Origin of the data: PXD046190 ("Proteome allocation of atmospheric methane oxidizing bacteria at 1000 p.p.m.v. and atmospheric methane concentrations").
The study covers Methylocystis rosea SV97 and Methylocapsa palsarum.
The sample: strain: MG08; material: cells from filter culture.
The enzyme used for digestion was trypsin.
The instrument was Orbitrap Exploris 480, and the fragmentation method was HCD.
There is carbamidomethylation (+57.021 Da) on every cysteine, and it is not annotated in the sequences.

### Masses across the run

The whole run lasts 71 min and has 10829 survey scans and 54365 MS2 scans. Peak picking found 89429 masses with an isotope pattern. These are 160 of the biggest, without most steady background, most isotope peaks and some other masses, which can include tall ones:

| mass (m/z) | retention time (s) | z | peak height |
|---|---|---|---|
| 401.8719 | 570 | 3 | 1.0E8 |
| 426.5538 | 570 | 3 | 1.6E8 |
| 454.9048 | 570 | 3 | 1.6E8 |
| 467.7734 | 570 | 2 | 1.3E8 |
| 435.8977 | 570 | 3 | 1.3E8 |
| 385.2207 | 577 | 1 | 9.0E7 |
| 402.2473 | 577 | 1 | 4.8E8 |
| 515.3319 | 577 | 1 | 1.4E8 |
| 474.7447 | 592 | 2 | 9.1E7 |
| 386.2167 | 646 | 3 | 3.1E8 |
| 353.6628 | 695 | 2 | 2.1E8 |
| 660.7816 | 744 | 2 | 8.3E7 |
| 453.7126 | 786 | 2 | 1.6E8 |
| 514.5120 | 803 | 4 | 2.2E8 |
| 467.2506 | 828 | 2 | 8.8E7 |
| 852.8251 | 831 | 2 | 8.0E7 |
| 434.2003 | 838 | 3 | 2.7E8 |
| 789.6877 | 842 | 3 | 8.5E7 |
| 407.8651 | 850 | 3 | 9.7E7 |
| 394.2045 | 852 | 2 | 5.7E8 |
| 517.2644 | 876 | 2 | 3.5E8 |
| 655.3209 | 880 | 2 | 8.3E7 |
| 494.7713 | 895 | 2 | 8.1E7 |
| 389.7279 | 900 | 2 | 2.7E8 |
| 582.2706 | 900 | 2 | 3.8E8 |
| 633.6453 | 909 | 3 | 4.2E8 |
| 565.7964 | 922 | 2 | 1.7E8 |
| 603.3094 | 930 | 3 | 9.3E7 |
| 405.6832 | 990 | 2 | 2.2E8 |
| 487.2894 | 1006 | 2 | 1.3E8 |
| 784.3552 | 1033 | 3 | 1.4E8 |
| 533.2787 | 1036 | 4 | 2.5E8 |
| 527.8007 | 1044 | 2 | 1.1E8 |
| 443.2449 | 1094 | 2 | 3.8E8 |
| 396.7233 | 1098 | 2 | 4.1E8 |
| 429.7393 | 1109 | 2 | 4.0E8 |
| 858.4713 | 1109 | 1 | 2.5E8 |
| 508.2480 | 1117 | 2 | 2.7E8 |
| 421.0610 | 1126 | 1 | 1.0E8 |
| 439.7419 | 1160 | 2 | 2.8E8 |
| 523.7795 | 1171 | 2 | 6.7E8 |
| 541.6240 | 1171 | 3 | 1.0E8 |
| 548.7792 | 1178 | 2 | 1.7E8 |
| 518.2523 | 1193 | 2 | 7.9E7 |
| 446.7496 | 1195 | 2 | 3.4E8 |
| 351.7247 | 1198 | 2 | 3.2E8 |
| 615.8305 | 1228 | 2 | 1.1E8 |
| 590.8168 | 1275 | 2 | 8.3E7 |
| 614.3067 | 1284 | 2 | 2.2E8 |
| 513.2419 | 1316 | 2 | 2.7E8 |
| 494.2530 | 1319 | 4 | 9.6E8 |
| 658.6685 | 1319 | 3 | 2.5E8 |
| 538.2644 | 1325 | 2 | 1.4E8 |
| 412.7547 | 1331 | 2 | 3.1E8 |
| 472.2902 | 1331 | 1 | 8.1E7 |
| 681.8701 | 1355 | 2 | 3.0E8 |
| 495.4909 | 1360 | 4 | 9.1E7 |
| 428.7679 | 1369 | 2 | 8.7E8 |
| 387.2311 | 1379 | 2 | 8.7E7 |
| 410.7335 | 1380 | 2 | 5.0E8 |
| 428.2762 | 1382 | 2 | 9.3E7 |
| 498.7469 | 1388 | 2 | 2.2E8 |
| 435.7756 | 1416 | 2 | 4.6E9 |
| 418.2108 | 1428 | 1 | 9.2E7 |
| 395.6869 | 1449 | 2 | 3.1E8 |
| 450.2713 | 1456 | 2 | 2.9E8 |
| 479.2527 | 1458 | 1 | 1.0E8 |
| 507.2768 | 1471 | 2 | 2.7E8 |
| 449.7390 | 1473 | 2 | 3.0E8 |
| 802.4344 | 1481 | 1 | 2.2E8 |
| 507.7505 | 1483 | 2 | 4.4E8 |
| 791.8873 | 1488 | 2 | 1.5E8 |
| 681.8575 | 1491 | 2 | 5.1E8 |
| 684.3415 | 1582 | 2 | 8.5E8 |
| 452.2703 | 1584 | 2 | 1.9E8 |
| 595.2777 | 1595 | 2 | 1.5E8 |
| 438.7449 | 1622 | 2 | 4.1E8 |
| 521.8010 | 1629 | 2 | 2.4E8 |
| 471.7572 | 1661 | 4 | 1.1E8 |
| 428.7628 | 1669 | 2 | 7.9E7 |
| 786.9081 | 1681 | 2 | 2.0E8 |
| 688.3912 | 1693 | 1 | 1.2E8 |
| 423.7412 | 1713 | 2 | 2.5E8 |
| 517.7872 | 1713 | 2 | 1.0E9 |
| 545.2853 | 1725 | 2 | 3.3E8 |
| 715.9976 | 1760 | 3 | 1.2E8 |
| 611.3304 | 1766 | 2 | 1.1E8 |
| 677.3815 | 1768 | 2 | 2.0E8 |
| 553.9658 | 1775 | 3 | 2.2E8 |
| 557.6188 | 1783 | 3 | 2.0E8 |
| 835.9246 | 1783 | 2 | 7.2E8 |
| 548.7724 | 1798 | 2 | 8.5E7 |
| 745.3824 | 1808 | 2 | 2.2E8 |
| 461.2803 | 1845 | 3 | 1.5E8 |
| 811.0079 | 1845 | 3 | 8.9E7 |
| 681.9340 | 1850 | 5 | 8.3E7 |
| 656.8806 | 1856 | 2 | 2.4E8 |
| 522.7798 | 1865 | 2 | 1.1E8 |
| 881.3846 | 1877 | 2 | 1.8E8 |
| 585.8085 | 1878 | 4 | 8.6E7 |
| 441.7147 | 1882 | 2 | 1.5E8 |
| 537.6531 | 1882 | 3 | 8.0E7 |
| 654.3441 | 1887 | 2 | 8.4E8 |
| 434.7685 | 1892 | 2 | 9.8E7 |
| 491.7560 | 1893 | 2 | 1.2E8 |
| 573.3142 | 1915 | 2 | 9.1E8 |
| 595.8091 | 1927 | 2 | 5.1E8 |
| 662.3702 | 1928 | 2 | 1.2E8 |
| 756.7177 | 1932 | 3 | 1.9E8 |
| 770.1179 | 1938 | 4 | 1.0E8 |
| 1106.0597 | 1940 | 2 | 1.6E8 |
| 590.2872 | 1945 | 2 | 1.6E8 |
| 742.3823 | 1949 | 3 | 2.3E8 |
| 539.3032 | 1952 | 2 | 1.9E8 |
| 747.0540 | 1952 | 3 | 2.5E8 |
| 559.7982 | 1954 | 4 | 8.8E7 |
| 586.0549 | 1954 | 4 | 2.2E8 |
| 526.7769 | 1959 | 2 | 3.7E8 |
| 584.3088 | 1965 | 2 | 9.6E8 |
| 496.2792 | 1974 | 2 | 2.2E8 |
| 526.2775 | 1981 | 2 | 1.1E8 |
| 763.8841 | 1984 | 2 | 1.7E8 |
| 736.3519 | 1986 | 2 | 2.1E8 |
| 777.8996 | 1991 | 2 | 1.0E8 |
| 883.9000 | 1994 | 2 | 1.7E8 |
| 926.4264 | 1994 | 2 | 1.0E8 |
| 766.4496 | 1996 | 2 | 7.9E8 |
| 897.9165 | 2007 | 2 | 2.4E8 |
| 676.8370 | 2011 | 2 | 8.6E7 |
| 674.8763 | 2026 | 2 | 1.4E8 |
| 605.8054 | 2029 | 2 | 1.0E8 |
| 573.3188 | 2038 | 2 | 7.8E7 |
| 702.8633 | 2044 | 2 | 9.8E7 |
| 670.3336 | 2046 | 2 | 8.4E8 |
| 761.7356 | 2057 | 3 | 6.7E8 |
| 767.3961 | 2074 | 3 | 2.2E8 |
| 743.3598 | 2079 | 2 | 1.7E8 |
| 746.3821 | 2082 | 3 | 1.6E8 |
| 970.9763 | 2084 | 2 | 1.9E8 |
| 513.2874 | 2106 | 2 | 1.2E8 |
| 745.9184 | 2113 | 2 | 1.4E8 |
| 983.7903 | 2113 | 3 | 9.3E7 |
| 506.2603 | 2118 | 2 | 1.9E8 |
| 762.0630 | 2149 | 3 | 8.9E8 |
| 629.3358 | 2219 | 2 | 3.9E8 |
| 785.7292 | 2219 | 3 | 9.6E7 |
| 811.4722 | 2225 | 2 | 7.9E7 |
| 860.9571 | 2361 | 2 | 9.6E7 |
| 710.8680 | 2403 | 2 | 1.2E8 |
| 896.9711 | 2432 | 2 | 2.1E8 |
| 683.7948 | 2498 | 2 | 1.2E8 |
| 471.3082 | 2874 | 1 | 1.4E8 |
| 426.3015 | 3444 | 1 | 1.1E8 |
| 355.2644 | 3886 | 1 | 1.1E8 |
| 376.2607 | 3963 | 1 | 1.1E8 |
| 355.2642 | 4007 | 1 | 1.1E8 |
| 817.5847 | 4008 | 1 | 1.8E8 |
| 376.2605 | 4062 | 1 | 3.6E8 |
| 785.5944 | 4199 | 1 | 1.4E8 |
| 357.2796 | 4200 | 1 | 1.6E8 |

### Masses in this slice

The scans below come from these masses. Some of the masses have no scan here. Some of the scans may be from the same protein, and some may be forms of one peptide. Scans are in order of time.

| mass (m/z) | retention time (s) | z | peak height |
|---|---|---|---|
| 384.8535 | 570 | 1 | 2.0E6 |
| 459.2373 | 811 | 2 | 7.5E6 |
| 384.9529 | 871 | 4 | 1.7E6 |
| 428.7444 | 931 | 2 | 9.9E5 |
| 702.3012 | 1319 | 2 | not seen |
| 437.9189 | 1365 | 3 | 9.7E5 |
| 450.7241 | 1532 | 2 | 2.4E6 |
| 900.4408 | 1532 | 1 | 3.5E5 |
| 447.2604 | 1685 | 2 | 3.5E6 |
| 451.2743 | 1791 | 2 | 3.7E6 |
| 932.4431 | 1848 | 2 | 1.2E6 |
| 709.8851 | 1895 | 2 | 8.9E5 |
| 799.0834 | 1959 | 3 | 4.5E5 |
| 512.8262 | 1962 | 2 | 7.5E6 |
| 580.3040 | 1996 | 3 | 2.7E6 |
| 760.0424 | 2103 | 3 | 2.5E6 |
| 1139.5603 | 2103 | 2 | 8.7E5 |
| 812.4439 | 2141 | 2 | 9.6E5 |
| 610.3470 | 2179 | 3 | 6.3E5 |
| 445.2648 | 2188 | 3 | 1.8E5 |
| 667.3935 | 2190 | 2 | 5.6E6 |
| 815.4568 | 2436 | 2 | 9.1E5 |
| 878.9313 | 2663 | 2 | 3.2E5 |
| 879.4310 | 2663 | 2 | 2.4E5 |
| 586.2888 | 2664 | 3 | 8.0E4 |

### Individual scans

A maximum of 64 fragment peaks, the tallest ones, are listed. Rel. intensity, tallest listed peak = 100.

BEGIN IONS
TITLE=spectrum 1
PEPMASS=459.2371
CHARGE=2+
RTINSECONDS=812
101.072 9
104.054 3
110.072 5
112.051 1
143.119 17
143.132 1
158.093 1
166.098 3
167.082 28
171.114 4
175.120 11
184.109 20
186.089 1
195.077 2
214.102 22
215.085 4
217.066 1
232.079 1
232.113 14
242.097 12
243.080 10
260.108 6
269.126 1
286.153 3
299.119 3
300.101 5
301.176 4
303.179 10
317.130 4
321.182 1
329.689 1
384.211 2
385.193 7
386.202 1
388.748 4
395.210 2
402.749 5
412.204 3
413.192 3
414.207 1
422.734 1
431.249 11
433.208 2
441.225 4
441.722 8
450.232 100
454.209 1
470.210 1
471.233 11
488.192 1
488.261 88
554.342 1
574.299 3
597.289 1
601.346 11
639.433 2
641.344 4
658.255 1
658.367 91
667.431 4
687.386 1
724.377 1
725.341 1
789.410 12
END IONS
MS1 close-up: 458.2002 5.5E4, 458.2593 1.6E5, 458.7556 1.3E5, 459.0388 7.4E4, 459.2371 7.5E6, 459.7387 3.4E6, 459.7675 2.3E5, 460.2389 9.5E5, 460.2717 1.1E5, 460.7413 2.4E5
Suggested sequence: QMGLGQQR
Confidence: 99%
Protein: Transcriptional regulator, MucR family (SAMN05444581_10462, A0A1I3XT37)
Peak assignments: 101.07 is a1; 104.05 is imm M; 143.12 is internal GL-CO; 158.09 is y1-NH3; 171.11 is internal GL; 175.12 is y1; 186.09 is internal GQ; 232.11 is a2; 242.10 is b2-H2O; 243.08 is b2-NH3; 260.11 is b2; 286.15 is y2-NH3; 299.12 is b3-H2O; 300.10 is b3-NH3; 301.18 is y5²⁺; 303.18 is y2; 317.13 is b3; 329.69 is y6²⁺; 395.21 is y7²⁺; 412.20 is b4-H2O; 413.19 is b4-NH3; 450.23 is precursor-H2O²⁺; 470.21 is b5-NH3; 471.23 is y4-NH3; 488.26 is y4; 597.29 is b6-H2O; 601.35 is y5; 641.34 is y6-NH3; 658.37 is y6; 725.34 is b7-H2O; 789.41 is y7

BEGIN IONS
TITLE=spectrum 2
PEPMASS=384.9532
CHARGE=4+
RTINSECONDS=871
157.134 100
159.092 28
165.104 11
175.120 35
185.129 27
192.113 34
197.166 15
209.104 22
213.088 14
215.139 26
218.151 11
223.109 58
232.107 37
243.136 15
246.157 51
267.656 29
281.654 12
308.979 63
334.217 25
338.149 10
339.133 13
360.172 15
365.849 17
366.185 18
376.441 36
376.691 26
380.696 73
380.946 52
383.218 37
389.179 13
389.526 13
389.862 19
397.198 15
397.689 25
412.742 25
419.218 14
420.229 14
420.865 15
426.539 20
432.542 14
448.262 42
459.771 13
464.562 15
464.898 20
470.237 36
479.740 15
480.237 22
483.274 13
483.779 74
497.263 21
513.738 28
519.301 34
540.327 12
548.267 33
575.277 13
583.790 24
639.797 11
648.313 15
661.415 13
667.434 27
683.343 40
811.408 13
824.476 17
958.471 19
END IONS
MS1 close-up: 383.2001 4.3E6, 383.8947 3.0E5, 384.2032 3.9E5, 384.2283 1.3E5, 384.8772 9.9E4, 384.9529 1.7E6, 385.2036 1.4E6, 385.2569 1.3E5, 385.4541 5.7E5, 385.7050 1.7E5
Suggested sequence: KLEAHFQWNHAR
Confidence: 99%
Protein: Tetratricopeptide repeat protein (F7D13_05225, A0ABX6ENP2, Methylocystis rosea)
Peak assignments: 159.09 is imm W; 175.12 is y1; 192.11 is y3²⁺; 246.16 is y2; 281.65 is b5-NH3²⁺; 338.15 is internal EAH; 365.85 is y8³⁺; 366.19 is y8³⁺ 13C; 380.70 is precursor-NH3⁴⁺; 380.95 is precursor-NH3⁴⁺ 13C; 383.22 is y3; 389.53 is y9³⁺; 389.86 is y9³⁺ 13C; 397.69 is y6-NH3²⁺; 419.22 is b7-NH3²⁺; 432.54 is y10³⁺; 470.24 is y11³⁺; 479.74 is y7²⁺; 480.24 is y4-NH3; 497.26 is y4; 548.27 is y8²⁺; 575.28 is y9-NH3²⁺; 583.79 is y9²⁺; 639.80 is y10-NH3²⁺; 648.31 is y10²⁺; 683.34 is y5; 811.41 is y6; 958.47 is y7

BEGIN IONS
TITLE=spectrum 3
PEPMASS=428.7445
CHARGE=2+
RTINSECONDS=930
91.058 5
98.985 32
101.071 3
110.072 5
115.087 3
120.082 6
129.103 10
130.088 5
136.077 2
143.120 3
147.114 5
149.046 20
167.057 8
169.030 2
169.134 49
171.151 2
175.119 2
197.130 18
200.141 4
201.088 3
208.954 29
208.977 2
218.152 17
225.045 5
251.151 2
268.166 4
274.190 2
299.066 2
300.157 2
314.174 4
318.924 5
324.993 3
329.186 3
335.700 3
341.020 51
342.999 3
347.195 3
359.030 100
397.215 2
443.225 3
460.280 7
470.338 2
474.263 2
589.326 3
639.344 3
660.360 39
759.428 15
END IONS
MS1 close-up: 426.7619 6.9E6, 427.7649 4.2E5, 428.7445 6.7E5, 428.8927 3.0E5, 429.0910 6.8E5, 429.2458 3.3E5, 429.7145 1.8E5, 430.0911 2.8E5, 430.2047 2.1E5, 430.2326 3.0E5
Suggested sequence: PVAELEAK
Confidence: 99%
Protein: Acetyl-coenzyme A carboxylase carboxyl transferase subunit alpha (accA, A0A1I3ZPC7)
Peak assignments: 129.10 is y1-H2O; 130.09 is y1-NH3; 147.11 is y1; 169.13 is a2; 197.13 is b2; 200.14 is y2-H2O; 218.15 is y2; 268.17 is b3; 300.16 is internal VAE; 314.17 is internal AEL; 329.19 is y3-H2O; 347.20 is y3; 397.22 is b4; 460.28 is y4; 589.33 is y5; 639.34 is b6; 660.36 is y6; 759.43 is y7

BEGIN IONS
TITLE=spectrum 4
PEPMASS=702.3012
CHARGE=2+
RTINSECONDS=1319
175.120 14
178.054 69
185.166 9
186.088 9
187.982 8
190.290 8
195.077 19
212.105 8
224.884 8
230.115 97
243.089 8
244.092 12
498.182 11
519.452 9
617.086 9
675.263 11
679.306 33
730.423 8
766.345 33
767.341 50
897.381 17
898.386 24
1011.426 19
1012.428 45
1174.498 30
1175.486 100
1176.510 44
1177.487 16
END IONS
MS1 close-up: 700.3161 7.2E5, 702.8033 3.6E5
Suggested sequence: TQYNMSPDEYR
Confidence: 99%
Protein: Transcriptional regulator, MucR family (SAMN05444581_10462, A0A1I3XT37)
Peak assignments: 175.12 is y1; 212.11 is b2-H2O; 230.12 is b2; 679.31 is y5; 766.35 is y6; 897.38 is y7; 1011.43 is y8; 1174.50 is y9

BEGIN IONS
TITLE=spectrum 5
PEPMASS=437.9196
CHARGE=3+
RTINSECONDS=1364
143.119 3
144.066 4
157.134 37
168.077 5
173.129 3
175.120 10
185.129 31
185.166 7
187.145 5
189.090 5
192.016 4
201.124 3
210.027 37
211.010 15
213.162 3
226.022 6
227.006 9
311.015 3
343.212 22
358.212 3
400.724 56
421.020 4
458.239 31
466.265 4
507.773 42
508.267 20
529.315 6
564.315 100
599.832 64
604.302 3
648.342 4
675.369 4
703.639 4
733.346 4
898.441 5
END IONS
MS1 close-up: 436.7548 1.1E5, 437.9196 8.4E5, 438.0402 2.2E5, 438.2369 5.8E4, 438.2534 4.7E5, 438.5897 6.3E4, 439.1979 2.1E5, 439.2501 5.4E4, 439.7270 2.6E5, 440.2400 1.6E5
Suggested sequence: LALVDDRPGVTR
Confidence: 99%
Protein: GTPase Der (der, A0A1I3WNL4)
Peak assignments: 157.13 is a2; 173.13 is internal VT-CO; 175.12 is y1; 185.13 is b2; 185.17 is internal LV-CO; 201.12 is internal VT; 213.16 is internal LV; 343.21 is y6²⁺; 358.21 is y3-NH3; 400.72 is y7²⁺; 458.24 is y8²⁺; 507.77 is y9²⁺; 529.32 is y5; 564.32 is y10²⁺; 599.83 is y11²⁺; 898.44 is y8-NH3

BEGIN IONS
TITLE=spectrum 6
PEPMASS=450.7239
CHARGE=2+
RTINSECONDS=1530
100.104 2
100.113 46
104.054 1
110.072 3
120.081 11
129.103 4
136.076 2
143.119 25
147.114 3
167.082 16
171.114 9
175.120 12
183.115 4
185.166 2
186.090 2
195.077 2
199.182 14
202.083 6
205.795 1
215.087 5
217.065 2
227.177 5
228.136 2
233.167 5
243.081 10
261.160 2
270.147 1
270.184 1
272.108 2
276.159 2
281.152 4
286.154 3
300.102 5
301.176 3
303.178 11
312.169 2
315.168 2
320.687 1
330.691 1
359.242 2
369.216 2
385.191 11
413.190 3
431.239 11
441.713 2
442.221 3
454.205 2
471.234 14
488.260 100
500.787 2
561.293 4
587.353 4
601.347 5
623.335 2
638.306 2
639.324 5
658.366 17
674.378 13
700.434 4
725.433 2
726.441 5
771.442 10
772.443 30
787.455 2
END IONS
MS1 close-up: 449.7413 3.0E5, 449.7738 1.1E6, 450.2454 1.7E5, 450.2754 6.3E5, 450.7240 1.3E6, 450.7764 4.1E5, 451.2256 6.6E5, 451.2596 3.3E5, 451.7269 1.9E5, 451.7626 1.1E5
Against scan 1, this peptide measures about 17.03 Da lighter. The peaks in common include scan 1's y1, y2, y4, y5, y5²⁺ and y6. Moved by the same mass: scan 1's b2 to 243.08, b3 to 300.10.
Suggested sequence: [Gln->pyro-Glu]-QMGLGQQR
Confidence: 99%
Protein: Transcriptional regulator, MucR family (SAMN05444581_10462, A0A1I3XT37)
Peak assignments: 104.05 is imm M; 143.12 is internal GL-CO; 171.11 is internal GL; 175.12 is y1; 186.09 is internal GQ; 215.09 is a2; 228.14 is internal GLG; 243.08 is b2; 272.11 is a3; 286.15 is y2-NH3; 300.10 is b3; 301.18 is y5²⁺; 303.18 is y2; 385.19 is a4; 413.19 is b4; 431.24 is y3; 471.23 is y4-NH3; 488.26 is y4; 601.35 is y5; 658.37 is y6

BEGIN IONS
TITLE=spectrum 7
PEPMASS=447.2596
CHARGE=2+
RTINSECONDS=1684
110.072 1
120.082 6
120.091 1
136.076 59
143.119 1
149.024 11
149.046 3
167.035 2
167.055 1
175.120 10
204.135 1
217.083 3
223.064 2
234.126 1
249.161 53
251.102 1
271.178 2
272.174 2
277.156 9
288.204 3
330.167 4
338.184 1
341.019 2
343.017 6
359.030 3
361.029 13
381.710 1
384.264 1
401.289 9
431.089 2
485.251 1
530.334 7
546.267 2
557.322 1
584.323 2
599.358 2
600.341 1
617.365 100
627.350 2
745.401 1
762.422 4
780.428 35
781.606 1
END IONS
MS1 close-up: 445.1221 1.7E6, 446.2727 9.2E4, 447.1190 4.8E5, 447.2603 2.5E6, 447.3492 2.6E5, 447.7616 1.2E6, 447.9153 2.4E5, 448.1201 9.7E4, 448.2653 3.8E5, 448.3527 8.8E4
Suggested sequence: LYSELLR
Confidence: 99%
Protein: Crp/Fnr family transcriptional regulator (F7D13_15935, A0ABX6EM19, Methylocystis rosea)
Peak assignments: 136.08 is imm Y; 175.12 is y1; 217.08 is internal SE; 249.16 is a2; 251.10 is internal YS; 271.18 is y2-NH3; 277.16 is b2; 288.20 is y2; 330.17 is internal SEL; 381.71 is y6-H2O²⁺; 384.26 is y3-NH3; 401.29 is y3; 530.33 is y4; 599.36 is y5-H2O; 600.34 is y5-NH3; 617.37 is y5; 762.42 is y6-H2O; 780.43 is y6

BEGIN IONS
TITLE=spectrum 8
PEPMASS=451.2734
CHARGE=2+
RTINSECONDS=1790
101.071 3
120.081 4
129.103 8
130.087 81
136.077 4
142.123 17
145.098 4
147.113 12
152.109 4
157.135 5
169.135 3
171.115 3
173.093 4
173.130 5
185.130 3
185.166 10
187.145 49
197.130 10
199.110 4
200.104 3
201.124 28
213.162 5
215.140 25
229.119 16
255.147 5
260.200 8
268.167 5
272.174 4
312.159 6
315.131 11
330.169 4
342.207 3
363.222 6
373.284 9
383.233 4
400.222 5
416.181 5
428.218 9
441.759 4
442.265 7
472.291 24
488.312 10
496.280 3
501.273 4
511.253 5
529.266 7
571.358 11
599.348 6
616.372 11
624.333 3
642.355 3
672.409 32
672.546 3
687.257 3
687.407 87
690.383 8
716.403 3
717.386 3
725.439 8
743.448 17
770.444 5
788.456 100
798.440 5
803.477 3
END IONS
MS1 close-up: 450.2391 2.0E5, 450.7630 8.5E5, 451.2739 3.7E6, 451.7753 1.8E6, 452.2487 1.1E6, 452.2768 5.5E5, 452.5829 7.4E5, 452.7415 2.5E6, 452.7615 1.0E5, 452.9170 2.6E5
Suggested sequence: ITAQDLLK
Confidence: 99%
Protein: Acetyl-coenzyme A carboxylase carboxyl transferase subunit alpha (accA, A0A1I3ZPC7)
Peak assignments: 101.07 is imm Q; 129.10 is y1-H2O; 130.09 is y1-NH3; 145.10 is internal TA-CO; 147.11 is y1; 173.09 is internal TA; 187.15 is a2; 197.13 is b2-H2O; 200.10 is internal AQ; 201.12 is internal DL-CO; 215.14 is b2; 229.12 is internal DL; 260.20 is y2; 268.17 is b3-H2O; 315.13 is internal AQD; 342.21 is internal DLL; 373.28 is y3; 416.18 is internal TAQD; 428.22 is internal AQDL; 442.27 is precursor-H2O²⁺; 488.31 is y4; 501.27 is a5; 511.25 is b5-H2O; 529.27 is b5; 599.35 is y5-NH3; 616.37 is y5; 624.33 is b6-H2O; 642.36 is b6; 687.41 is y6; 770.44 is y7-H2O; 788.46 is y7

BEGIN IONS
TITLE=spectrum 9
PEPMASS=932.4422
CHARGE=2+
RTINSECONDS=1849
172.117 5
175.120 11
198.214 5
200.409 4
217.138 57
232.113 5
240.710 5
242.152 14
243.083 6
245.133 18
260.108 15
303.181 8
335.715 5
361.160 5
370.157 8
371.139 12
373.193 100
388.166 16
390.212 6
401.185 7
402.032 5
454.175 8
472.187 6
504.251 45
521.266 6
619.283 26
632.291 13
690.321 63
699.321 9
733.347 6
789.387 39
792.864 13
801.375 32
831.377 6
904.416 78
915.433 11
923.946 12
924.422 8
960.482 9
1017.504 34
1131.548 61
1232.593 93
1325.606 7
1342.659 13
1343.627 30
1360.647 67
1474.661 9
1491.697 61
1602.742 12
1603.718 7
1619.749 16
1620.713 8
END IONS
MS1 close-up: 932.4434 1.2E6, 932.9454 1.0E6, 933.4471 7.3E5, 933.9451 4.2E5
Suggested sequence: MIQMQTNLDVADNSGAR
Confidence: 99%
Protein: Large ribosomal subunit protein uL14 (rplN, A0A1I3YDK8)
Peak assignments: 175.12 is y1; 217.14 is a2; 232.11 is internal QM-CO; 242.15 is internal IQ; 245.13 is b2; 260.11 is internal QM; 303.18 is y3; 373.19 is b3; 388.17 is internal QMQ; 390.21 is y4; 504.25 is y5; 619.28 is y6; 632.29 is b5; 690.32 is y7; 733.35 is b6; 789.39 is y8; 801.38 is y15-H2O²⁺; 904.42 is y9; 1017.50 is y10; 1131.55 is y11; 1232.59 is y12; 1343.63 is y13-NH3; 1360.65 is b12; 1474.66 is b13; 1491.70 is y14; 1602.74 is y15-NH3; 1619.75 is y15

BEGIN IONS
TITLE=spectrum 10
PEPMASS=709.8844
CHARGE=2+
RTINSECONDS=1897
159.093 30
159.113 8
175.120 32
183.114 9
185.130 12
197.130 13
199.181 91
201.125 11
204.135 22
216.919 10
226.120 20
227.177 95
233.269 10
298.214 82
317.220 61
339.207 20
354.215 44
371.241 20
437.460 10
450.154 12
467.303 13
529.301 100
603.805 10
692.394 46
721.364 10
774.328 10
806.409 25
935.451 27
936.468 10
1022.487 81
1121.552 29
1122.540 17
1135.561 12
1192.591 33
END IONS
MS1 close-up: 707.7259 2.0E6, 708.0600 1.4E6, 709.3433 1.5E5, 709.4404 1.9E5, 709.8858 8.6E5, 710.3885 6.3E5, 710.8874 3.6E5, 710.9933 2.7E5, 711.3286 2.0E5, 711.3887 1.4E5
Suggested sequence: no reliable match

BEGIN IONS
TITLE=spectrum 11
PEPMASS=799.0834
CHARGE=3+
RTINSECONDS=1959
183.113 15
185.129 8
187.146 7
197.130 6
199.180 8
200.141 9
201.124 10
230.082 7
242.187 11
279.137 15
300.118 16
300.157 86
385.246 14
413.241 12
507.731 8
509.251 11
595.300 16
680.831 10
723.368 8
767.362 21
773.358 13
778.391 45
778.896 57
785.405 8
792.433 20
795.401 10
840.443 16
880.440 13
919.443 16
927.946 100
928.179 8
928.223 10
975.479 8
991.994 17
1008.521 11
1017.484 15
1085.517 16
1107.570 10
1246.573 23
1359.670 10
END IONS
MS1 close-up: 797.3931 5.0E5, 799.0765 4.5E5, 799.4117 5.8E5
Suggested sequence: AIDLKPSDPVINDHLGDAYWR
Confidence: 90%
Protein: Tetratricopeptide repeat protein (F7D13_05225, A0ABX6ENP2, Methylocystis rosea)
Peak assignments: 185.13 is b2; 197.13 is internal PV; 242.19 is internal LK; 300.12 is internal PSD; 300.16 is b3; 385.25 is a4; 413.24 is b4; 509.25 is y8²⁺; 595.30 is y4; 767.36 is y6; 778.39 is y13²⁺; 778.90 is y13²⁺ 13C; 840.44 is b8; 880.44 is y7; 919.44 is y16-NH3²⁺; 927.95 is y16²⁺; 991.99 is y17²⁺; 1017.48 is y8; 1246.57 is y10; 1359.67 is y11

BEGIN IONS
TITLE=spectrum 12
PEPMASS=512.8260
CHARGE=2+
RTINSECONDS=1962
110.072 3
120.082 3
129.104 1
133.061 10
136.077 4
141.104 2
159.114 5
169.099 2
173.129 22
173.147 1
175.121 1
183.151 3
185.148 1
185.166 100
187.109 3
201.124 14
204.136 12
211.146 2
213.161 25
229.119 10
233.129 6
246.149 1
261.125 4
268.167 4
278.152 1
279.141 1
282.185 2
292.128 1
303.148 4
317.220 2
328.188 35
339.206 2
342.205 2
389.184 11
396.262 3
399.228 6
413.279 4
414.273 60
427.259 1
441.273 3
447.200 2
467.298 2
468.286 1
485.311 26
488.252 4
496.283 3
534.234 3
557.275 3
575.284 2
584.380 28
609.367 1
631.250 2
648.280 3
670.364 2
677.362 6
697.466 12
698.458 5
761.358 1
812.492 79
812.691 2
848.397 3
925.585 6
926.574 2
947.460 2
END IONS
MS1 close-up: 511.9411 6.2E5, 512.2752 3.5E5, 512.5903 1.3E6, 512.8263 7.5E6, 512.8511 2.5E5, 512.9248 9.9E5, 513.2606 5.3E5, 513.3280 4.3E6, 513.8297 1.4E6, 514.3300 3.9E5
Suggested sequence: VIDIVAPIGK
Confidence: 99%
Protein: Transcription termination factor Rho (rho, A0A1I3VV61)
Peak assignments: 129.10 is y1-H2O; 141.10 is internal AP-CO; 169.10 is internal AP; 183.15 is internal PI-CO; 185.17 is a2; 187.11 is y2-NH3; 201.12 is internal ID-CO; 204.14 is y2; 211.15 is internal PI; 213.16 is b2; 229.12 is internal ID; 268.17 is internal VAP; 282.19 is internal API; 317.22 is y3; 328.19 is b3; 339.21 is internal APIG; 342.21 is internal IDI; 396.26 is y4-H2O; 399.23 is internal DIVA; 413.28 is a4; 414.27 is y4; 441.27 is b4; 468.29 is y5-NH3; 485.31 is y5; 584.38 is y6; 697.47 is y7; 812.49 is y8; 925.59 is y9

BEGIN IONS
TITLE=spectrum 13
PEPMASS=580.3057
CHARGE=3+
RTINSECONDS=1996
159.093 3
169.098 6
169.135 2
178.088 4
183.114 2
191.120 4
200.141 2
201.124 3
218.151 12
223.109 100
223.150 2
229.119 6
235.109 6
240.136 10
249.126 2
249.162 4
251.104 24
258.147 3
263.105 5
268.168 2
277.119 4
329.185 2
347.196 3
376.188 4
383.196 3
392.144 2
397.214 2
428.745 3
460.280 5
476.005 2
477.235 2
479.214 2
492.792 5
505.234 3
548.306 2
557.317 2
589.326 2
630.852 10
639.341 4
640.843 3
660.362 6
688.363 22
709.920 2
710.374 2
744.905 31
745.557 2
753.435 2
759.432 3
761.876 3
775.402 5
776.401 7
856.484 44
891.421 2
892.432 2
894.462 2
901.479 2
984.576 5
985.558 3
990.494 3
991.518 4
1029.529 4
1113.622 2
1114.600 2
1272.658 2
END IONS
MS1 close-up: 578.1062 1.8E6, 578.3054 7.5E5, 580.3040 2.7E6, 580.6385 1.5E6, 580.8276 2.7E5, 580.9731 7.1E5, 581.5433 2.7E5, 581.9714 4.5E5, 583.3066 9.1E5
Against scan 3, this peptide measures about 882.42 Da heavier. The peaks in common include that scan's y2, y3, y4, y5, y6 and y7.
Suggested sequence: SYLDFEKPVAELEAK
Confidence: 99%
Protein: Acetyl-coenzyme A carboxylase carboxyl transferase subunit alpha (accA, A0A1I3ZPC7)
Peak assignments: 200.14 is y2-H2O; 201.12 is y2-NH3; 218.15 is y2; 223.11 is a2; 229.12 is internal LD; 235.11 is internal DF-CO; 240.14 is internal EK-H2O; 249.13 is internal FE-CO; 251.10 is b2; 258.15 is internal EK; 263.11 is internal DF; 268.17 is internal PVA; 277.12 is internal FE; 329.19 is y3-H2O; 347.20 is y3; 376.19 is internal LDF; 397.21 is internal PVAE; 428.75 is y8²⁺; 460.28 is y4; 479.21 is b4; 492.79 is y9²⁺; 505.23 is internal LDFE; 548.31 is y10-H2O²⁺; 557.32 is y10²⁺; 589.33 is y5; 630.85 is y11²⁺; 639.34 is internal PVAELE; 660.36 is y6; 688.36 is y12²⁺; 744.91 is y13²⁺; 759.43 is y7; 856.48 is y8; 984.58 is y9; 1113.62 is y10

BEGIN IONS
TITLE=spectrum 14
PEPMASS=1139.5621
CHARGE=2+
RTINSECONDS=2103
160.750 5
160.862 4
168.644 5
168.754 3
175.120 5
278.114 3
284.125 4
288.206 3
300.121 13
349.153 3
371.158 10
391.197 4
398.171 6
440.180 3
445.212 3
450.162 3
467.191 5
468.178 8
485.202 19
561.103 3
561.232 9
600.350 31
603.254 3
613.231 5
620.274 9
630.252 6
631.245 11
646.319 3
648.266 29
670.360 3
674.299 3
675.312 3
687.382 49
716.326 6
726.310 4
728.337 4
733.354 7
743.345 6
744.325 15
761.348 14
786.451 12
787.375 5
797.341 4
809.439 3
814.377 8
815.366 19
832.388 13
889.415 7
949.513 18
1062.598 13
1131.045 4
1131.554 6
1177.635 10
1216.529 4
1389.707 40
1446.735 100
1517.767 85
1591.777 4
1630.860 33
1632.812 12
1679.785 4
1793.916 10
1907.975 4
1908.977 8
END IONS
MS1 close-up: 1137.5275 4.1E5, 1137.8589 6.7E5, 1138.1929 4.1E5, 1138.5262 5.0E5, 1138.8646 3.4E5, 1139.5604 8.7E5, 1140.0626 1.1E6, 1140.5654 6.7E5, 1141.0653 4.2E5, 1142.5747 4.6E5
Suggested sequence: SPDANYLAGPDDIYVSPSQIR
Confidence: 99%
Protein: Transcription termination factor Rho (rho, A0A1I3VV61)
Peak assignments: 175.12 is y1; 278.11 is internal NY; 284.13 is internal PDA; 288.21 is y2; 300.12 is b3; 349.15 is internal ANY; 371.16 is b4; 391.20 is internal NYL; 398.17 is internal PDAN; 467.19 is b5-H2O; 468.18 is b5-NH3; 485.20 is b5; 561.23 is internal PDANY; 600.35 is y5; 620.27 is a6; 630.25 is b6-H2O; 631.25 is b6-NH3; 648.27 is b6; 670.36 is y6-NH3; 687.38 is y6; 733.35 is a7; 743.35 is b7-H2O; 744.33 is b7-NH3; 761.35 is b7; 786.45 is y7; 814.38 is b8-H2O; 815.37 is b8-NH3; 832.39 is b8; 889.42 is b9; 949.51 is y8; 1062.60 is y9; 1131.05 is precursor-NH3²⁺; 1131.55 is precursor-NH3²⁺ 13C; 1177.64 is y10; 1216.53 is b12; 1389.71 is y12; 1446.74 is y13; 1517.77 is y14; 1630.86 is y15; 1793.92 is y16; 1907.98 is y17; 1908.98 is y17 13C

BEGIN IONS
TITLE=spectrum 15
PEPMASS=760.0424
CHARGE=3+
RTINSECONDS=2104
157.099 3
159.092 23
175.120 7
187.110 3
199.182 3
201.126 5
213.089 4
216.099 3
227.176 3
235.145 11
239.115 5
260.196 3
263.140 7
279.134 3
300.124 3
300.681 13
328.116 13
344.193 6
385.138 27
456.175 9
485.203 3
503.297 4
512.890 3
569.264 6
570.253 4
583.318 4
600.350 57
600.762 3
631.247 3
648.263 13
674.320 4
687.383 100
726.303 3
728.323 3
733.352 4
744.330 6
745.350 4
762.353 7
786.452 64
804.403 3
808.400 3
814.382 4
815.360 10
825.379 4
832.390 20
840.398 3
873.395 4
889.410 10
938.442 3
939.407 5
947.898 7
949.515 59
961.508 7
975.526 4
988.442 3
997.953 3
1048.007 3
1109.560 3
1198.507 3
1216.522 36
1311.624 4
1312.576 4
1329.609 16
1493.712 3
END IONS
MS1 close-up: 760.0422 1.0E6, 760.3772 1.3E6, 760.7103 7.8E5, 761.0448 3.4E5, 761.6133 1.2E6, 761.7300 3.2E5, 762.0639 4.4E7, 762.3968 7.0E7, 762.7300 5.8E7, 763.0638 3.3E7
Same neutral mass as scan 14, at another charge and at about the same time. Recurring here: scan 14's b8, b9, b12, y1, y5, y6, y7 and y8.
Suggested sequence: SPDANYLAGPDDIYVSPSQIR
Confidence: 99%
Protein: Transcription termination factor Rho (rho, A0A1I3VV61)
Peak assignments: 157.10 is a2; 175.12 is y1; 187.11 is internal VS; 213.09 is internal PD; 216.10 is internal SQ; 235.15 is internal YV-CO; 263.14 is internal YV; 300.12 is b3; 300.68 is y5²⁺; 328.12 is internal PDD; 344.19 is y6²⁺; 385.14 is internal GPDD; 485.20 is b5; 503.30 is y4; 583.32 is y5-NH3; 600.35 is y5; 631.25 is b6-NH3; 648.26 is b6; 674.32 is internal PDANYL; 687.38 is y6; 744.33 is b7-NH3; 786.45 is y7; 814.38 is b8-H2O; 815.36 is b8-NH3; 832.39 is b8; 889.41 is b9; 949.52 is y8; 1198.51 is b12-H2O; 1216.52 is b12; 1312.58 is b13-NH3; 1329.61 is b13

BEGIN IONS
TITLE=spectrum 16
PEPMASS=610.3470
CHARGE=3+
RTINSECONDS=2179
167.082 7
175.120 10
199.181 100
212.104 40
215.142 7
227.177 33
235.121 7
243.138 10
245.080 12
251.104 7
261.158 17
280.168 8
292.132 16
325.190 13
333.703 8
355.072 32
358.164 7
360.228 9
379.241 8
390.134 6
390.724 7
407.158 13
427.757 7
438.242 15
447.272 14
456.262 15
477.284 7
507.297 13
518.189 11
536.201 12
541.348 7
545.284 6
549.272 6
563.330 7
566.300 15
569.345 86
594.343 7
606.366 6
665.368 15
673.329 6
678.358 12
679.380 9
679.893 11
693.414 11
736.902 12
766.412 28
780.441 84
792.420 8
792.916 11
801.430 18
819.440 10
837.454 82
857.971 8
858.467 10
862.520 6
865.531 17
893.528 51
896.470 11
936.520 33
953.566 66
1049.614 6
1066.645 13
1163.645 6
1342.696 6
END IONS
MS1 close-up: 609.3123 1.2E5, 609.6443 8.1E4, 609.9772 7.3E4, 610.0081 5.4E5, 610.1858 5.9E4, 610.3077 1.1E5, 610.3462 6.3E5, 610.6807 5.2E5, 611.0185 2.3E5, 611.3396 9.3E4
Suggested sequence: RADLIPNLVATVQGYAK
Confidence: 90%
Protein: LemA protein (SAMN05444581_101486, A0A1I3WB89)
Peak assignments: 199.18 is internal LI-CO; 212.10 is internal PN; 227.18 is internal LI; 292.13 is internal GYA; 325.19 is b6-NH3²⁺; 333.70 is b6²⁺; 390.72 is b7²⁺; 438.24 is y4; 447.27 is b8²⁺; 456.26 is b4; 541.35 is a5; 549.27 is y5-NH3; 566.30 is y5; 569.35 is b5; 665.37 is y6; 766.41 is y7; 780.44 is b7; 819.44 is y8-H2O; 837.45 is y8; 865.53 is a8; 893.53 is b8; 936.52 is y9; 1049.61 is y10; 1163.65 is y11

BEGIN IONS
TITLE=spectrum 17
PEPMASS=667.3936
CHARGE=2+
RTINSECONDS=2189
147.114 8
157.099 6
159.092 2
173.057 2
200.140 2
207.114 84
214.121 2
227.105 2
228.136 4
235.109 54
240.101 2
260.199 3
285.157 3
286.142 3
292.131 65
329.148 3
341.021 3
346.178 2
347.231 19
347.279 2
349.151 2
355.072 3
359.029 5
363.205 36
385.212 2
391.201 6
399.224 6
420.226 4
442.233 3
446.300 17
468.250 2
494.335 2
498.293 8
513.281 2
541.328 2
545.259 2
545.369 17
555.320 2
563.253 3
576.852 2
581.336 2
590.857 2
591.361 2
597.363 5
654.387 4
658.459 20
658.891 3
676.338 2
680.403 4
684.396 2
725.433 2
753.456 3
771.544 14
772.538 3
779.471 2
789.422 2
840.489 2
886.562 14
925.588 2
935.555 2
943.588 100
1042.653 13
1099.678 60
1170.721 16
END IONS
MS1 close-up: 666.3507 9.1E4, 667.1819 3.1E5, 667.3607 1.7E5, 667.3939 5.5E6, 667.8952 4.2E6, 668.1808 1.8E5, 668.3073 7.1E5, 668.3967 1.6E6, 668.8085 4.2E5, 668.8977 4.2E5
Suggested sequence: YAGVGDIIVVSIK
Confidence: 99%
Protein: Large ribosomal subunit protein uL14 (rplN, A0A1I3YDK8)
Peak assignments: 147.11 is y1; 157.10 is internal GV; 173.06 is internal GD; 207.11 is a2; 214.12 is internal GVG; 228.14 is internal AGV; 235.11 is b2; 260.20 is y2; 285.16 is internal AGVG; 286.14 is internal GDI; 292.13 is b3; 329.15 is internal GVGD; 347.23 is y3; 363.21 is a4; 385.21 is internal VGDI; 391.20 is b4; 399.22 is internal GDII; 446.30 is y4; 545.37 is y5; 563.25 is b6; 576.85 is y12-H2O²⁺; 658.46 is y6; 676.34 is b7; 771.54 is y7; 789.42 is b8; 886.56 is y8; 925.59 is y9-H2O; 943.59 is y9; 1042.65 is y10; 1099.68 is y11; 1170.72 is y12

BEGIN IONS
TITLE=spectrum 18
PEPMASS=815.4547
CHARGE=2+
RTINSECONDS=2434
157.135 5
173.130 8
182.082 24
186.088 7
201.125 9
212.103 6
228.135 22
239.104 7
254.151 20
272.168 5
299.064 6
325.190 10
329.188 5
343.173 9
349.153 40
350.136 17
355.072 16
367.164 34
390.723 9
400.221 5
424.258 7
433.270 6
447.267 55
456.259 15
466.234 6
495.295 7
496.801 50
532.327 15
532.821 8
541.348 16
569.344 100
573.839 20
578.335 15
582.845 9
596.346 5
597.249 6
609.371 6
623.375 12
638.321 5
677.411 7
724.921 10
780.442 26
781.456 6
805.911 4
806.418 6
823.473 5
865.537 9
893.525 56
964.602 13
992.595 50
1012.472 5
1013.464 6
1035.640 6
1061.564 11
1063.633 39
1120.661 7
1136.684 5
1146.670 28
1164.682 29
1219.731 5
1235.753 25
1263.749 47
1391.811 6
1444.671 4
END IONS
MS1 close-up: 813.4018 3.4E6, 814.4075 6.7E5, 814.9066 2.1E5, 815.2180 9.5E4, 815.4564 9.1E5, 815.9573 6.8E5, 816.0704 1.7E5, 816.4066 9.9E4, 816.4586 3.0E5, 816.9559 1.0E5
Relative to scan 16, this peptide measures about 199.12 Da lighter. Recurring here: that scan's b4, b5, b7, b7²⁺, b8 and b8²⁺. Shifted by that mass: that scan's y6 to 466.23 (y4 here), y8 to 638.32 (y6 here).
Suggested sequence: RADLIPNLVATVQGY
Confidence: 99%
Protein: LemA protein (SAMN05444581_101486, A0A1I3WB89)
Peak assignments: 173.13 is internal TV-CO; 182.08 is y1; 186.09 is internal QG; 201.13 is internal TV; 212.10 is internal PN; 228.14 is internal NL; 239.10 is y2; 325.19 is internal IPN; 343.17 is b3; 349.15 is y3-H2O; 350.14 is y3-NH3; 367.16 is y3; 390.72 is b7²⁺; 400.22 is internal ATVQ; 424.26 is internal PNLV; 447.27 is b8²⁺; 456.26 is b4; 466.23 is y4; 495.30 is internal PNLVA; 496.80 is b9²⁺; 541.35 is a5; 569.34 is b5; 573.84 is b11-H2O²⁺; 582.85 is b11²⁺; 596.35 is internal PNLVAT; 623.38 is b12-H2O²⁺; 638.32 is y6; 724.92 is b14²⁺; 780.44 is b7; 865.54 is a8; 893.53 is b8; 964.60 is a9; 992.60 is b9; 1035.64 is a10; 1061.56 is y10; 1063.63 is b10; 1136.68 is a11; 1146.67 is b11-H2O; 1164.68 is b11; 1235.75 is a12; 1263.75 is b12; 1391.81 is b13

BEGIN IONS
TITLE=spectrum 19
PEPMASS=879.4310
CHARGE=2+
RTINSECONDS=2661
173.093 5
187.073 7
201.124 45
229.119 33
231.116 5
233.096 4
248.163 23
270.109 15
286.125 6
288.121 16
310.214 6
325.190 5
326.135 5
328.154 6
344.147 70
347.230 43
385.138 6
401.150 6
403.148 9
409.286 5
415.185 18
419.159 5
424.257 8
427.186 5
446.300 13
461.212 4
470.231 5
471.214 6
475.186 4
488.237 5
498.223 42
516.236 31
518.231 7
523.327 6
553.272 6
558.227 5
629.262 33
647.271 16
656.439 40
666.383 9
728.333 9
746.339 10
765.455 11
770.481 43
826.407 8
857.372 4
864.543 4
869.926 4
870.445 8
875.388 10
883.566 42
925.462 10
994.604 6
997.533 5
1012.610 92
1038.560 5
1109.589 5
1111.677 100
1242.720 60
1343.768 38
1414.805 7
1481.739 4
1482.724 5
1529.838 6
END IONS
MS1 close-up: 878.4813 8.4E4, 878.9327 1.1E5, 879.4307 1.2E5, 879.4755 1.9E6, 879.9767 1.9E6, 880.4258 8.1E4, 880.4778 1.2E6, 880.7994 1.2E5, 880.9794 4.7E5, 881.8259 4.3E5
Suggested sequence: QFGEDAAIVGGFGWFR with an M+1 precursor
Confidence: 55%
Protein: Acetyl-coenzyme A carboxylase carboxyl transferase subunit alpha (accA, A0A1I3ZPC7), if the peptide is right
Peak assignments: 826.41 is y7; 869.93 is precursor-H2O²⁺; 925.46 is y8; 1038.56 is y9; 1109.59 is y10; 1481.74 is y14

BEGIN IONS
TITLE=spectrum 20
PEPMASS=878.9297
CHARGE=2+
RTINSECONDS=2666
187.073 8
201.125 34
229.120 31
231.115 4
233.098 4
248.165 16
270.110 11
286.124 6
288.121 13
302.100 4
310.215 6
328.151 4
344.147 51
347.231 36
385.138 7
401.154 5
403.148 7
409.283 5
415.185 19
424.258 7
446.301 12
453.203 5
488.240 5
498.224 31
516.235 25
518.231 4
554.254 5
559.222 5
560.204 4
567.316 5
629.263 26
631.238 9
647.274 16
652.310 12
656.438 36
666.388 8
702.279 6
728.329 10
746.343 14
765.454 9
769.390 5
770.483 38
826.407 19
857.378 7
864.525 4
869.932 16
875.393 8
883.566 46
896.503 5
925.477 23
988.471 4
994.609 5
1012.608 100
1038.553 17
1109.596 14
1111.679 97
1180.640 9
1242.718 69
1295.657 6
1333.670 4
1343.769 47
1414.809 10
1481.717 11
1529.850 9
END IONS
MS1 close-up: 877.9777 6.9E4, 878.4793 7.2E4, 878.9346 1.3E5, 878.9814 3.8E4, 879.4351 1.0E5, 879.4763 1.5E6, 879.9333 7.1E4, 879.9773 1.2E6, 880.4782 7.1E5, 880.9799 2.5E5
Suggested sequence: QFGEDAAIVGGFGWFR
Confidence: 90%
Protein: Acetyl-coenzyme A carboxylase carboxyl transferase subunit alpha (accA, A0A1I3ZPC7)
Peak assignments: 559.22 is b5-H2O; 560.20 is b5-NH3; 631.24 is b6-NH3; 702.28 is b7-NH3; 769.39 is y6; 826.41 is y7; 869.93 is precursor-H2O²⁺; 925.48 is y8; 988.47 is b10; 1038.55 is y9; 1109.60 is y10; 1180.64 is y11; 1295.66 is y12; 1481.72 is y14

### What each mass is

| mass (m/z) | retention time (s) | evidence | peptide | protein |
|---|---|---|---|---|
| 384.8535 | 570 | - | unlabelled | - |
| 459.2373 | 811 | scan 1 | QMGLGQQR | Transcriptional regulator, MucR family (A0A1I3XT37) |
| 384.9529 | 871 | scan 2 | KLEAHFQWNHAR | Tetratricopeptide repeat protein (A0ABX6ENP2) |
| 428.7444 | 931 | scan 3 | PVAELEAK | accA |
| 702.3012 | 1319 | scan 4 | TQYNMSPDEYR | Transcriptional regulator, MucR family (A0A1I3XT37) |
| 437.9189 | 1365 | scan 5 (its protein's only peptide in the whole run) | LALVDDRPGVTR | der (rests on one peptide) |
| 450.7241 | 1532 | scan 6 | [Gln->pyro-Glu]-QMGLGQQR | Transcriptional regulator, MucR family (A0A1I3XT37) |
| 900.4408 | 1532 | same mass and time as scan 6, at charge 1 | [Gln->pyro-Glu]-QMGLGQQR | Transcriptional regulator, MucR family (A0A1I3XT37) |
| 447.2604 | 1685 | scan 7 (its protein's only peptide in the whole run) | LYSELLR | Crp/Fnr family transcriptional regulator (A0ABX6EM19) (rests on one peptide) |
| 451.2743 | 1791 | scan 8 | ITAQDLLK | accA |
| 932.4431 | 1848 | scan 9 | MIQMQTNLDVADNSGAR | rplN |
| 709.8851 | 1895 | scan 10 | unlabelled | - |
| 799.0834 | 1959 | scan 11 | AIDLKPSDPVINDHLGDAYWR | Tetratricopeptide repeat protein (A0ABX6ENP2) |
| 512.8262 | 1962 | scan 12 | VIDIVAPIGK | rho |
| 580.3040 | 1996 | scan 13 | SYLDFEKPVAELEAK | accA |
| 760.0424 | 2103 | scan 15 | SPDANYLAGPDDIYVSPSQIR | rho |
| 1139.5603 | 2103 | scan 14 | SPDANYLAGPDDIYVSPSQIR | rho |
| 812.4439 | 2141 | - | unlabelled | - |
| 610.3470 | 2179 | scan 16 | RADLIPNLVATVQGYAK | LemA protein (A0A1I3WB89) |
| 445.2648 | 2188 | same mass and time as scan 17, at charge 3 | YAGVGDIIVVSIK | rplN |
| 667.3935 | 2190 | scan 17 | YAGVGDIIVVSIK | rplN |
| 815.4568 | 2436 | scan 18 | RADLIPNLVATVQGY | LemA protein (A0A1I3WB89) |
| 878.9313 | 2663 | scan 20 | QFGEDAAIVGGFGWFR | accA |
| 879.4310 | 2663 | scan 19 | QFGEDAAIVGGFGWFR with an M+1 precursor (uncertain) | accA, if the peptide is right |
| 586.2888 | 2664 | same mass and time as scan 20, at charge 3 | QFGEDAAIVGGFGWFR | accA |

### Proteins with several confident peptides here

- Scans 1, 4 and 6: 2 peptides of Transcriptional regulator, MucR family (SAMN05444581_10462, A0A1I3XT37). These scans cover residues 91-101 and 127-134 of its 138 residues.
- Scans 2 and 11: 2 peptides of Tetratricopeptide repeat protein (F7D13_05225, A0ABX6ENP2, Methylocystis rosea). These scans cover residues 499-519 and 523-534 of its 570 residues.
- Scans 3, 8, 13 and 20: 4 peptides of Acetyl-coenzyme A carboxylase carboxyl transferase subunit alpha (accA, A0A1I3ZPC7). These scans cover residues 3-17, 91-106 and 250-257 of its 317 residues. Scan 19 may belong here too.
- Scans 9 and 17: 2 peptides of Large ribosomal subunit protein uL14 (rplN, A0A1I3YDK8). These scans cover residues 1-17 and 32-44 of its 122 residues.
- Scans 12, 14 and 15: 2 peptides of Transcription termination factor Rho (rho, A0A1I3VV61). These scans cover residues 70-90 and 164-173 of its 422 residues.
- Scans 16 and 18: 2 peptides of LemA protein (SAMN05444581_101486, A0A1I3WB89). These scans cover residues 62-78 of its 211 residues.